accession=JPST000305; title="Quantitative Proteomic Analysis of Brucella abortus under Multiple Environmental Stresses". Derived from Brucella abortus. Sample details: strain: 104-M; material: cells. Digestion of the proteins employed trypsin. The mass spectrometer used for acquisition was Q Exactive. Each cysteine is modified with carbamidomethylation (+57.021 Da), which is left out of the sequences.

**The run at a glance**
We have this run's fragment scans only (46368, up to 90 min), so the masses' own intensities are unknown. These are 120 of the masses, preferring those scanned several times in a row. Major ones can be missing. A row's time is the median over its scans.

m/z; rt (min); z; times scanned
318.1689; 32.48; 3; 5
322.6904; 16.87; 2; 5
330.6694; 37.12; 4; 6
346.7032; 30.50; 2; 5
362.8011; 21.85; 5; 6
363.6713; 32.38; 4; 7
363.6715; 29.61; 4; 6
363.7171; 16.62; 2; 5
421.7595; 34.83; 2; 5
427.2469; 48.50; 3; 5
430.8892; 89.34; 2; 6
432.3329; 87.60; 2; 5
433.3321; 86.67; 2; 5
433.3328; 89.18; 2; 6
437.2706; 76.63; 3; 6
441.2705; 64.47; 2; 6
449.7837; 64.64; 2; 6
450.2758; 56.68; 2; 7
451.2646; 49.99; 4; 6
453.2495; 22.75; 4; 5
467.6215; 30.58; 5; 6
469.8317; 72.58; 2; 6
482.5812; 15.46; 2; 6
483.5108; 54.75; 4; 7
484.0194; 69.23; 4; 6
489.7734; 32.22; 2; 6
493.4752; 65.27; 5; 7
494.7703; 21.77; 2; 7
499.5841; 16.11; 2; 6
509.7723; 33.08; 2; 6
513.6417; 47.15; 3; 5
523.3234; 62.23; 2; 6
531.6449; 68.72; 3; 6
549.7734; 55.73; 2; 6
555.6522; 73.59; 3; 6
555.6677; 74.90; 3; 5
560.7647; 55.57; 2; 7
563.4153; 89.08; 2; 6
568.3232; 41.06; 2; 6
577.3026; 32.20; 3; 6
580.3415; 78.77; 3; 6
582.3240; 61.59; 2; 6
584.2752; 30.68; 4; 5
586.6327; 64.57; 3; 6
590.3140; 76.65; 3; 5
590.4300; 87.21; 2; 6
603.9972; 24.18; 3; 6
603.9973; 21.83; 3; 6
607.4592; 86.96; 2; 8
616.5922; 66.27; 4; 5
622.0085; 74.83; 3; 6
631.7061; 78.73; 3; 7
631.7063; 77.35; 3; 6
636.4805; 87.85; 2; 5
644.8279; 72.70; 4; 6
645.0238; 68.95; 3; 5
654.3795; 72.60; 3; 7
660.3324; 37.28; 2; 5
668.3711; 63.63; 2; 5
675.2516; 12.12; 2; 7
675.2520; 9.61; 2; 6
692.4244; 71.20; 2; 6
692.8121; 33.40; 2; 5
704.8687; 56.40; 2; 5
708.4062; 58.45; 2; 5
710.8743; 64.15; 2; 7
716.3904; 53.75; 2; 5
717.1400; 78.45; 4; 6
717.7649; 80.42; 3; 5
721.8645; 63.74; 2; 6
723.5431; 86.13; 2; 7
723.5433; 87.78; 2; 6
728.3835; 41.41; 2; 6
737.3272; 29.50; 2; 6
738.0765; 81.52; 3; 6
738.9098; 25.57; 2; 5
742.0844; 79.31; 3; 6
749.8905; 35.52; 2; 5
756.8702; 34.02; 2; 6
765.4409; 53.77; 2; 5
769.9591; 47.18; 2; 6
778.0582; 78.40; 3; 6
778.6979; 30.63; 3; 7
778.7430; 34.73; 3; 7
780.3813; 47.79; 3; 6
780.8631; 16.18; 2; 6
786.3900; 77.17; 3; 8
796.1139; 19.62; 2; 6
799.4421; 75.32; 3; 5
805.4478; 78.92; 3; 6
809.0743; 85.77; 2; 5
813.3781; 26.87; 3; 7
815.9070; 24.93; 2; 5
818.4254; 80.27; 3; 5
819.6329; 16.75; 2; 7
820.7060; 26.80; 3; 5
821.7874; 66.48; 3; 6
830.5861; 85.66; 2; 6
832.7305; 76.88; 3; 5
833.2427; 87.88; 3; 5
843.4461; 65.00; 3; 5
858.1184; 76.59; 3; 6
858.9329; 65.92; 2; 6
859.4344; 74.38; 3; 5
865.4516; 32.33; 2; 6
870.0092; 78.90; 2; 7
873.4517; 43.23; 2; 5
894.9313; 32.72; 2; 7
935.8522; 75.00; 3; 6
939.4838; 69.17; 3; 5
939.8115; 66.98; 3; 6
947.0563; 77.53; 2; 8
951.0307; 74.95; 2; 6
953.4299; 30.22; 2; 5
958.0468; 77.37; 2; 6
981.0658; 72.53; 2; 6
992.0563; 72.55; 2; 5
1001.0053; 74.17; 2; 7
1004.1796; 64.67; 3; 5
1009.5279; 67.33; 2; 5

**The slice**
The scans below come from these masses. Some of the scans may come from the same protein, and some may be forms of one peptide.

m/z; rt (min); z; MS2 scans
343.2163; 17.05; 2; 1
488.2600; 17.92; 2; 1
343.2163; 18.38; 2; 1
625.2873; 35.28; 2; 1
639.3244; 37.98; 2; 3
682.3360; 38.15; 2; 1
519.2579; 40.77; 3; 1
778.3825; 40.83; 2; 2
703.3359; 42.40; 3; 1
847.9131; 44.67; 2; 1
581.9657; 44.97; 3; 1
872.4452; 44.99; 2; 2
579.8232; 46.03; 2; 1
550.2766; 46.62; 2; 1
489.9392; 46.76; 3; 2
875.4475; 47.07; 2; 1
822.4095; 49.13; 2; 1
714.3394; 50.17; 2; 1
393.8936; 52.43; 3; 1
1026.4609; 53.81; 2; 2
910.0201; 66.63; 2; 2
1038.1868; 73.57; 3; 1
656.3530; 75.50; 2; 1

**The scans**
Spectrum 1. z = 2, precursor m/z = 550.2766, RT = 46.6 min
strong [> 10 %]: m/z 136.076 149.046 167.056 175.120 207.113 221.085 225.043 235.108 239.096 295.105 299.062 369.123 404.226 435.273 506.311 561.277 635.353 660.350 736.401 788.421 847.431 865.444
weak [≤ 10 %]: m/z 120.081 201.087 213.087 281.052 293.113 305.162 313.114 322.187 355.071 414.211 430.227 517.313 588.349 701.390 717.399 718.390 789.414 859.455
Fragment ions: 120.081 imm. F | 136.076 imm. Y | 175.120 y1 | 201.087 int(EA) | 207.113 a2 | 235.108 b2 | 293.113 int(YE) | 305.162 y2-NH3 | 322.187 y2 | 435.273 y3 | 506.311 y4 | 635.353 y5 | 718.390 y6-H2O | 736.401 y6 | 847.431 y7-H2O | 865.444 y7
Proposed peptides:
1) AYETEALFR (0.99)
Protein: Alanine--tRNA ligase (BruAb1_1059, Q57D77)

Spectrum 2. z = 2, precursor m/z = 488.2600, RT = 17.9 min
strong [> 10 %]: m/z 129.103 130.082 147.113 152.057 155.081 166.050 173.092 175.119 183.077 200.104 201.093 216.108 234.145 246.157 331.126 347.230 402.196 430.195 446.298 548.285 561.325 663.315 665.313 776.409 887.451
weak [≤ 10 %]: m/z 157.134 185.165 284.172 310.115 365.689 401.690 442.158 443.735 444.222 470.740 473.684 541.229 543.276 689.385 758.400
Fragment ions: 129.103 y1-H2O | 147.113 y1 | 183.077 b2-NH3 | 200.104 b2 | 234.145 y2 | 331.126 int(SQD) | 347.230 y3 | 430.195 int(SQDV) | 443.735 y8-H2O++ | 446.298 y4 | 561.325 y5 | 689.385 y6 | 758.400 y7-H2O | 776.409 y7 | 887.451 y8-NH3
Proposed peptides:
1) AQSQDVLSK (0.99)
Protein: 2-oxoadipate dioxygenase/decarboxylase (BruAb2_0326, Q579C6)

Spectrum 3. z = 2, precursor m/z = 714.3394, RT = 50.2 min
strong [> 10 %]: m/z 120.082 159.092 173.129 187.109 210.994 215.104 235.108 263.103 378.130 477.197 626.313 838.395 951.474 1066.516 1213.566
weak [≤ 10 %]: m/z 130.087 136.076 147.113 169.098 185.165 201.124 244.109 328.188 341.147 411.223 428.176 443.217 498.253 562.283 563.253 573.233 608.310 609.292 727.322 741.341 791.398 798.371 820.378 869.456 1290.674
Fragment ions: 120.082 imm. F | 130.087 y1-NH3 | 136.076 imm. Y | 147.113 y1 | 187.109 a2 | 215.104 b2 | 235.108 int(DF-CO) | 263.103 int(DF) | 341.147 int(PDQ) | 378.130 int(DFD) | 411.223 y3 | 428.176 int(PDQS) | 477.197 b4 | 498.253 y4 | 608.310 y5-H2O | 609.292 y5-NH3 | 626.313 y5 | 741.341 y6 | 820.378 y7-H2O | 838.395 y7 | 951.474 y8 | 1066.516 y9 | 1213.566 y10
Proposed peptides:
1) VDFDLPDQSYTK (0.99)
Protein: Alanine--tRNA ligase (BruAb1_1059, Q57D77)

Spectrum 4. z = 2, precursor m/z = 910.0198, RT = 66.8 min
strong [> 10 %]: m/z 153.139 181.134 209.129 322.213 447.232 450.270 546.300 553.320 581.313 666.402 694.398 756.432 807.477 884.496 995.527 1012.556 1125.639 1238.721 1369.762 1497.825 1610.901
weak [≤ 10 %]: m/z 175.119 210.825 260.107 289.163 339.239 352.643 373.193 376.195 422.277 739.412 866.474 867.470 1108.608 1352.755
Fragment ions: none
Proposed peptides: not identified

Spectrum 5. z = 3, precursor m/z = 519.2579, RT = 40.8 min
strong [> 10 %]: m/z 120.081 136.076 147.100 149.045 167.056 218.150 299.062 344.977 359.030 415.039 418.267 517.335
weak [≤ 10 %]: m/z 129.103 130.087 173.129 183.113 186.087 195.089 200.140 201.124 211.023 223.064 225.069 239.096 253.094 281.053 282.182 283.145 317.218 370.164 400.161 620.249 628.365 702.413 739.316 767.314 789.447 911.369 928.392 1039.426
Fragment ions: 120.081 imm. F | 129.103 y1-H2O | 130.087 y1-NH3 | 136.076 imm. Y | 200.140 y2-H2O | 201.124 y2-NH3 | 218.150 y2 | 283.145 a2 | 317.218 y3 | 400.161 int(FDH) | 418.267 y4 | 517.335 y5 | 620.249 b5 | 628.365 y6-NH3 | 702.413 y7 | 739.316 a6 | 767.314 b6 | 789.447 y8 | 911.369 b8 | 1039.426 b9
Proposed peptides:
1) YFDHGFSGQVTVAK (0.99)
Protein: Ribosome hibernation promoting factor (yfiA, Q57FL6)

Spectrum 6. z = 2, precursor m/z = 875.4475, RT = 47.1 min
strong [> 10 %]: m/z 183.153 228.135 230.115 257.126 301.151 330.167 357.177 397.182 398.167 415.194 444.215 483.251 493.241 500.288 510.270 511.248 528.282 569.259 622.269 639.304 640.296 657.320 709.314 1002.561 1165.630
Fragment ions: none
Proposed peptides: unidentified

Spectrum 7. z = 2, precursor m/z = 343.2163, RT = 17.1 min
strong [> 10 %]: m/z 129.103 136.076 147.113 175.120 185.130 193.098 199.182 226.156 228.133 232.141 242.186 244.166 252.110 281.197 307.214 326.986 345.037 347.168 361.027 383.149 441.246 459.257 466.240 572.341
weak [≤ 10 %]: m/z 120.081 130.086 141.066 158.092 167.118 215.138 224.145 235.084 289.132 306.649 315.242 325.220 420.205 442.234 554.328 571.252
Fragment ions: 129.103 a2 | 130.086 y1-NH3 | 147.113 y1 | 226.156 y2-H2O | 228.133 b3 | 244.166 y2
Proposed peptides:
1) GVALTPK (0.85)
Protein: 2-oxoadipate dioxygenase/decarboxylase (BruAb2_0326, Q579C6)

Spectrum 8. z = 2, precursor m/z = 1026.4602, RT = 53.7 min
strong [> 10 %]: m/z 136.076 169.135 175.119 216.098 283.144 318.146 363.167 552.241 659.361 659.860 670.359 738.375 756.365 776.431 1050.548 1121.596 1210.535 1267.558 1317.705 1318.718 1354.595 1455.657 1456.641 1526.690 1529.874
Fragment ions: 136.076 imm. Y | 175.119 y1 | 216.098 b2 | 363.167 b3 | 756.365 y6 | 1210.535 y11 | 1267.558 y12 | 1354.595 y13 | 1455.657 y14 | 1526.690 y15
Proposed peptides:
1) TNFYATSGGQPGDTGFFER (0.99)
Protein: Alanine--tRNA ligase (BruAb1_1059, Q57D77)

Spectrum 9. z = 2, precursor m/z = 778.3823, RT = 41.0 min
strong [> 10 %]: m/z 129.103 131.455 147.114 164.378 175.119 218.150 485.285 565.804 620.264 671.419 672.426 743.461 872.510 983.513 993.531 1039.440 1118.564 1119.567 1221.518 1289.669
Fragment ions: 129.103 y1-H2O | 147.114 y1 | 218.150 y2 | 565.804 y11++ | 620.264 b11++ | 993.531 y10 | 1039.440 b9 | 1221.518 b11-H2O
Proposed peptides:
1) YFDHGFSGQVTVAK (0.90)
Protein: Ribosome hibernation promoting factor (yfiA, Q57FL6)

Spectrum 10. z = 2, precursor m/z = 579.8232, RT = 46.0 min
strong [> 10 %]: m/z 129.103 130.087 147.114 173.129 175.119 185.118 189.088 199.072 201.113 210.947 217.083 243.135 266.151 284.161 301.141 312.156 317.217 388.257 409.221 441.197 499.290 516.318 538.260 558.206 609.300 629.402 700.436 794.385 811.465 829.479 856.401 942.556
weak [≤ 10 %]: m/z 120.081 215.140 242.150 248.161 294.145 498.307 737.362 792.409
Fragment ions: 129.103 y1-H2O | 130.087 y1-NH3 | 147.114 y1 | 189.088 a2 | 199.072 b2-H2O | 215.140 int(IE-CO) | 217.083 b2 | 242.150 int(LQ) | 243.135 int(IE) | 312.156 b3-H2O | 317.217 y3 | 388.257 y4 | 441.197 b4-H2O | 499.290 y5-NH3 | 516.318 y5 | 629.402 y6 | 700.436 y7 | 811.465 y8-H2O | 829.479 y8 | 942.556 y9
Proposed peptides:
1) ESIEALQAGLK (0.99)
Protein: 2-oxoadipate dioxygenase/decarboxylase (BruAb2_0326, Q579C6)

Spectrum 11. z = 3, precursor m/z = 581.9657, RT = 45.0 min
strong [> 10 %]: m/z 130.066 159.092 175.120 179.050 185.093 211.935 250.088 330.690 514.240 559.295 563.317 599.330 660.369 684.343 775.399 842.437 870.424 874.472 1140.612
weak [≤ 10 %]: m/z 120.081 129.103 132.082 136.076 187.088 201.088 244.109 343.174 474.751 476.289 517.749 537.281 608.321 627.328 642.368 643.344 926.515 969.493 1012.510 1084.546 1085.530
Fragment ions: 159.092 imm. W | 175.120 y1 | 185.093 int(PS) | 244.109 int(GW) | 330.690 y6++ | 343.174 b3 | 476.289 y4 | 514.240 b5 | 559.295 y10++ | 563.317 y5 | 599.330 a6 | 627.328 b6 | 642.368 y6-H2O | 643.344 y6-NH3 | 660.369 y6 | 684.343 b7 | 775.399 y7 | 842.437 a8 | 870.424 b8 | 874.472 y8 | 969.493 b9
Proposed peptides:
1) RADGNIGWVDPSTVTR (0.99)
Protein: Ribosome hibernation promoting factor (yfiA, Q57FL6)

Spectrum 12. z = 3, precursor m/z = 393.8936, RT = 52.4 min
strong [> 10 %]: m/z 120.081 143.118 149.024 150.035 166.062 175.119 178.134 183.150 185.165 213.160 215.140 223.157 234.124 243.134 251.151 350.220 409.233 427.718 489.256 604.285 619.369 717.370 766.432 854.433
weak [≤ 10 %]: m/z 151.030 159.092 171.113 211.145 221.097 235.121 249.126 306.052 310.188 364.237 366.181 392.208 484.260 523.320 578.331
Fragment ions: 159.092 imm. W | 175.119 y1 | 185.165 a2 | 213.160 b2 | 223.157 int(LH-CO) | 251.151 int(LH) | 350.220 int(VLH) | 364.237 int(LHI) | 427.718 y6++ | 484.260 y7++ | 489.256 y3 | 604.285 y4 | 717.370 y5 | 854.433 y6
Proposed peptides:
1) LVLHIDWQR (0.99)
Protein: Alanine--tRNA ligase (BruAb1_1059, Q57D77)

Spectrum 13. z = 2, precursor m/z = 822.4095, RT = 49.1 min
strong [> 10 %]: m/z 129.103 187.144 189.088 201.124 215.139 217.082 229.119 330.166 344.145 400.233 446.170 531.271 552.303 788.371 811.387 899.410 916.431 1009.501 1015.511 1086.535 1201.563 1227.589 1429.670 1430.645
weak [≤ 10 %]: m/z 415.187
Fragment ions: 187.144 a2 | 201.124 int(LD-CO) | 215.139 b2 | 229.119 int(LD) | 330.166 b3 | 344.145 int(DID) | 400.233 y3 | 531.271 y4 | 788.371 y6 | 899.410 y7-NH3 | 916.431 y7 | 1086.535 y9 | 1201.563 y10 | 1429.670 y12
Proposed peptides:
1) TLDIDAVQEQMPQR (0.99)
Protein: 2-oxoadipate dioxygenase/decarboxylase (BruAb2_0326, Q579C6)

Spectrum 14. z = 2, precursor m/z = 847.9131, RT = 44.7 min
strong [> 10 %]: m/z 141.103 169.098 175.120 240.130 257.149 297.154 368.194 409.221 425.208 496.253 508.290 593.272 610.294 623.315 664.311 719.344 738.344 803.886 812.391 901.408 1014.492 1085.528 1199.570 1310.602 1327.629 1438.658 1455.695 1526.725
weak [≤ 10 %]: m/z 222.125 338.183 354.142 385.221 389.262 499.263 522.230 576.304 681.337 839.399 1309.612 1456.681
Fragment ions: 141.103 a2 | 169.098 b2 | 175.120 y1 | 222.125 b3-H2O | 338.183 y2 | 368.194 b4 | 409.221 y3 | 496.253 b5 | 508.290 y4 | 593.272 b6-NH3 | 610.294 b6 | 623.315 y5 | 681.337 b7 | 719.344 y12-H2O++ | 738.344 y6 | 803.886 y14-NH3++ | 812.391 y14++ | 839.399 prec-NH3++ | 901.408 y7 | 1014.492 y8 | 1085.528 y9 | 1199.570 y10 | 1309.612 y11-H2O | 1310.602 y11-NH3 | 1327.629 y11 | 1438.658 y12-NH3 | 1455.695 y12 | 1526.725 y13
Proposed peptides:
1) APAQQNAIYDDVAYR (0.99)
Protein: Ribosome hibernation promoting factor (yfiA, Q57FL6)

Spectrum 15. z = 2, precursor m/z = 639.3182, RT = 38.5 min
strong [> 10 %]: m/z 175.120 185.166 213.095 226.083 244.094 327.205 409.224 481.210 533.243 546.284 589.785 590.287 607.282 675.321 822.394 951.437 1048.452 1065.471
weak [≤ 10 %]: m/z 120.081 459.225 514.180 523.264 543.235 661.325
Fragment ions: 120.081 imm. F | 175.120 y1 | 185.166 a2 | 226.083 int(NE-H2O) | 244.094 int(NE) | 327.205 b3 | 409.224 y3 | 533.243 y8++ | 546.284 y4 | 589.785 y9++ | 590.287 y9++ 13C | 675.321 y5 | 822.394 y6 | 951.437 y7 | 1048.452 y8-NH3 | 1065.471 y8
Proposed peptides:
1) VLNEFEHYAR (0.99)
Protein: 2-oxoadipate dioxygenase/decarboxylase (BruAb2_0326, Q579C6)

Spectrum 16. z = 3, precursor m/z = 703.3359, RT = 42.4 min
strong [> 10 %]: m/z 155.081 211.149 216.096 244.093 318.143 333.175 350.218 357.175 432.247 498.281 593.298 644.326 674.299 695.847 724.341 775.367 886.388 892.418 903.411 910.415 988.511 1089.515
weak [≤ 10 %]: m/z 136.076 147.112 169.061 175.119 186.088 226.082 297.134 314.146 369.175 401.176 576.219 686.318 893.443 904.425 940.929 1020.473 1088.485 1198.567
Fragment ions: 147.112 y1 | 186.088 int(QG) | 216.096 a2 | 226.082 b2-H2O | 244.093 b2 | 314.146 int(QGQ) | 333.175 y3 | 350.218 int(IVH) | 357.175 b3 | 369.175 int(PDVG) | 432.247 y4 | 593.298 b5 | 644.326 y6 | 724.341 b6 | 775.367 y7 | 886.388 y8-NH3 | 892.418 b8 | 903.411 y8 | 1020.473 b9 | 1088.485 y10 | 1198.567 y11-H2O
Proposed peptides:
1) NEIVHMPAQGQQMPDVGEK (0.99)
Protein: Alanine--tRNA ligase (BruAb1_1059, Q57D77)

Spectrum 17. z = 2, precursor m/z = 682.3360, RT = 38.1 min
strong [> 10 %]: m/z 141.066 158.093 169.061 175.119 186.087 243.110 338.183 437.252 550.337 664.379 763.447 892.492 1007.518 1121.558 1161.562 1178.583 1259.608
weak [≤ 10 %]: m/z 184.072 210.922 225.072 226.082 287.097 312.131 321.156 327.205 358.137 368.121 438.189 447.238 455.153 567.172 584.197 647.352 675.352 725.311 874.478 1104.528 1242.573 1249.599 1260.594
Fragment ions: 158.093 a2 | 169.061 b2-NH3 | 175.119 y1 | 186.087 b2 | 226.082 b3-NH3 | 243.110 b3 | 287.097 int(GND) | 321.156 y2-NH3 | 327.205 int(VNI) | 338.183 y2 | 358.137 int(AGND) | 437.252 y3 | 455.153 b5-NH3 | 550.337 y4 | 584.197 b6-NH3 | 647.352 y5-NH3 | 664.379 y5 | 763.447 y6 | 874.478 y7-H2O | 892.492 y7 | 1007.518 y8 | 1104.528 y9-NH3 | 1121.558 y9 | 1161.562 y10-NH3 | 1178.583 y10
Proposed peptides:
1) NAGNDEVNIVYR (0.99)
Protein: Ribosome hibernation promoting factor (yfiA, Q57FL6)

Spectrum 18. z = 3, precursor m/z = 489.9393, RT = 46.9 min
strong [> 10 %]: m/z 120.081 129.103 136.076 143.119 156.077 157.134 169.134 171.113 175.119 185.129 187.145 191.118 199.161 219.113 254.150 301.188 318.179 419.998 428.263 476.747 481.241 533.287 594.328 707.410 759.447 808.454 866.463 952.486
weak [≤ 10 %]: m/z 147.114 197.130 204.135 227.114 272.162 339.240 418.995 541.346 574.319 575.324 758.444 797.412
Fragment ions: none
Proposed peptides: no reliable match

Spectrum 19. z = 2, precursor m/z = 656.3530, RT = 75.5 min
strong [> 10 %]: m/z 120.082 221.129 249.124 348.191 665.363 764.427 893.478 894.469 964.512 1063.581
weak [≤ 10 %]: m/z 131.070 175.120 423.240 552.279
Fragment ions: 120.082 imm. F | 175.120 y1 | 221.129 a2 | 249.124 b2 | 348.191 b3 | 423.240 y3 | 552.279 y4 | 665.363 y5 | 764.427 y6 | 893.478 y7 | 964.512 y8 | 1063.581 y9
Proposed peptides:
1) TFVAEVLETFR (0.99)
Protein: 2-oxoadipate dioxygenase/decarboxylase (BruAb2_0326, Q579C6)

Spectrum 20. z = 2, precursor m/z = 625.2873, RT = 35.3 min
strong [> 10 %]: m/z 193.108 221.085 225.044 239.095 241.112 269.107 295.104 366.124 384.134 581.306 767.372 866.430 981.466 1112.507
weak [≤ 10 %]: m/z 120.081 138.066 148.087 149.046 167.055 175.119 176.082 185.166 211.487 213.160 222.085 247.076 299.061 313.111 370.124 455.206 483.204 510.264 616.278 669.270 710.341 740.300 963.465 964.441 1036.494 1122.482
Fragment ions: 120.081 imm. F | 175.119 y1 | 241.112 a2 | 247.076 int(MD) | 269.107 b2 | 366.124 b3-H2O | 384.134 b3 | 455.206 a4 | 483.204 b4 | 510.264 y4 | 581.306 y5 | 616.278 prec-H2O++ | 669.270 b6 | 710.341 y6 | 740.300 b7 | 767.372 y7 | 866.430 y8 | 963.465 y9-H2O | 964.441 y9-NH3 | 981.466 y9 | 1112.507 y10
Proposed peptides:
1) HMDVGEAFTSR (0.99)
Protein: Ribosome hibernation promoting factor (yfiA, Q57FL6)

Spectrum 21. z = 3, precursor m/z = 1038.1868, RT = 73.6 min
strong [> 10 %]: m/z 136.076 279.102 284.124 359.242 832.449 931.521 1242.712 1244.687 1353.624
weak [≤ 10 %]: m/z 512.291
Fragment ions: 136.076 imm. Y | 284.124 int(PAD) | 359.242 y3 | 512.291 b5 | 832.449 y8 | 931.521 y9 | 1242.712 y12 | 1353.624 b12
Proposed peptides:
1) VMAPLPEEEEDLPADYAPTIVAESSVALR (0.60)
Protein: Ribosome hibernation promoting factor (yfiA, Q57FL6), if the peptide is right

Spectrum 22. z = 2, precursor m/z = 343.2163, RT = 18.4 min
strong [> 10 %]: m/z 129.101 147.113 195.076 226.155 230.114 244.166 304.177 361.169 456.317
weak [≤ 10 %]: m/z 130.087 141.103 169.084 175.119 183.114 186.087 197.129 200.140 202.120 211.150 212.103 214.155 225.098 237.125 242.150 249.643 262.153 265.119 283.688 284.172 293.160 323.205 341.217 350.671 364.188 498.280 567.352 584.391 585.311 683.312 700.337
Fragment ions: 129.101 a2 | 130.087 y1-NH3 | 147.113 y1 | 200.140 a3 | 226.155 y2-H2O | 244.166 y2 | 323.205 b4-H2O | 341.217 b4
Proposed peptides:
1) GVALTPK (0.95)
Protein: 2-oxoadipate dioxygenase/decarboxylase (BruAb2_0326, Q579C6)

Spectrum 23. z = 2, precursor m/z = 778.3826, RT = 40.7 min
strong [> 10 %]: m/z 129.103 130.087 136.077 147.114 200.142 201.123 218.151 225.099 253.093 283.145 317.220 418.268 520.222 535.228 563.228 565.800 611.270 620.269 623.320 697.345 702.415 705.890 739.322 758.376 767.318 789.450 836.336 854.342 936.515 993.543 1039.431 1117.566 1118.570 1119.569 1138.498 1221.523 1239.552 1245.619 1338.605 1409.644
The same precursor as scan 9 and at about the same time. The peaks in common include that scan's b9, b11++, y1, y2, y10 and y11++.
Fragment ions: 129.103 y1-H2O | 130.087 y1-NH3 | 136.077 imm. Y | 147.114 y1 | 200.142 y2-H2O | 201.123 y2-NH3 | 218.151 y2 | 225.099 int(DH-CO) | 253.093 int(DH) | 283.145 a2 | 317.220 y3 | 418.268 y4 | 520.222 b9++ | 535.228 a4 | 563.228 b4 | 565.800 y11++ | 611.270 b11-H2O++ | 620.269 b11++ | 623.320 y12++ | 702.415 y7 | 739.322 a6 | 767.318 b6 | 789.450 y8 | 836.336 b7-H2O | 854.342 b7 | 936.515 y9 | 993.543 y10 | 1039.431 b9 | 1138.498 b10 | 1221.523 b11-H2O | 1239.552 b11 | 1245.619 y12 | 1338.605 b12 | 1409.644 b13
Proposed peptides:
1) YFDHGFSGQVTVAK (0.99)
Protein: Ribosome hibernation promoting factor (yfiA, Q57FL6)

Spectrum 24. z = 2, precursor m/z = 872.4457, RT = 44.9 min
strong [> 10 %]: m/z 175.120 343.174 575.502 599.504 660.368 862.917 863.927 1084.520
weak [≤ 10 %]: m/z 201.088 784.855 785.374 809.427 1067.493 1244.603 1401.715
Same neutral mass as scan 11, at another charge and at about the same time. Shared peaks include that scan's b3, y1 and y6.
Fragment ions: 175.120 y1 | 343.174 b3 | 660.368 y6 | 863.927 prec-NH3++ | 1067.493 b10-NH3 | 1084.520 b10 | 1401.715 y13
Proposed peptides:
1) RADGNIGWVDPSTVTR (0.60)
Protein: Ribosome hibernation promoting factor (yfiA, Q57FL6), if the peptide is right

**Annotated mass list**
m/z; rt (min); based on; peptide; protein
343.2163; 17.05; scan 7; GVALTPK; 2-oxoadipate dioxygenase/decarboxylase (Q579C6)
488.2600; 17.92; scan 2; AQSQDVLSK; 2-oxoadipate dioxygenase/decarboxylase (Q579C6)
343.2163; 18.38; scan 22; GVALTPK; 2-oxoadipate dioxygenase/decarboxylase (Q579C6)
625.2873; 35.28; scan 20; HMDVGEAFTSR; yfiA
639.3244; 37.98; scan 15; VLNEFEHYAR; 2-oxoadipate dioxygenase/decarboxylase (Q579C6)
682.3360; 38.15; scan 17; NAGNDEVNIVYR; yfiA
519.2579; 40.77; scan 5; YFDHGFSGQVTVAK; yfiA
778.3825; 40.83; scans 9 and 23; YFDHGFSGQVTVAK; yfiA
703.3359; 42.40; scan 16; NEIVHMPAQGQQMPDVGEK; Alanine--tRNA ligase (Q57D77)
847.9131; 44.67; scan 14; APAQQNAIYDDVAYR; yfiA
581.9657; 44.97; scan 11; RADGNIGWVDPSTVTR; yfiA
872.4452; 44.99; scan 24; RADGNIGWVDPSTVTR (uncertain); yfiA, if the peptide is right
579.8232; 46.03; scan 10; ESIEALQAGLK; 2-oxoadipate dioxygenase/decarboxylase (Q579C6)
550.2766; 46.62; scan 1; AYETEALFR; Alanine--tRNA ligase (Q57D77)
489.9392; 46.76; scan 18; unknown; -
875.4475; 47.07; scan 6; unknown; -
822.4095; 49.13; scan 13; TLDIDAVQEQMPQR; 2-oxoadipate dioxygenase/decarboxylase (Q579C6)
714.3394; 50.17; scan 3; VDFDLPDQSYTK; Alanine--tRNA ligase (Q57D77)
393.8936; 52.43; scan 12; LVLHIDWQR; Alanine--tRNA ligase (Q57D77)
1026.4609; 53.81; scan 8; TNFYATSGGQPGDTGFFER; Alanine--tRNA ligase (Q57D77)
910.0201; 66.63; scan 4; unknown; -
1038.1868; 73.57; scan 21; VMAPLPEEEEDLPADYAPTIVAESSVALR (uncertain); yfiA, if the peptide is right
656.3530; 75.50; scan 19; TFVAEVLETFR; 2-oxoadipate dioxygenase/decarboxylase (Q579C6)

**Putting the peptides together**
- Scans 1, 3, 8, 12 and 16: 5 peptides of Alanine--tRNA ligase (BruAb1_1059, Q57D77). These scans cover residues 2-10, 36-54, 72-99 and 133-144 of its 247 residues.
- Scans 2, 7, 10, 13, 15, 19 and 22: 6 peptides of 2-oxoadipate dioxygenase/decarboxylase (BruAb2_0326, Q579C6). These scans cover residues 145-153, 181-191, 231-244, 301-307, 437-446 and 450-460 of its 466 residues.
- Scans 5, 9, 11, 14, 17, 20 and 23: 5 peptides of Ribosome hibernation promoting factor (yfiA, Q57FL6). These scans cover residues 9-19, 31-44, 98-112 and 164-191 of its 197 residues. Scans 21 and 24 may belong here too.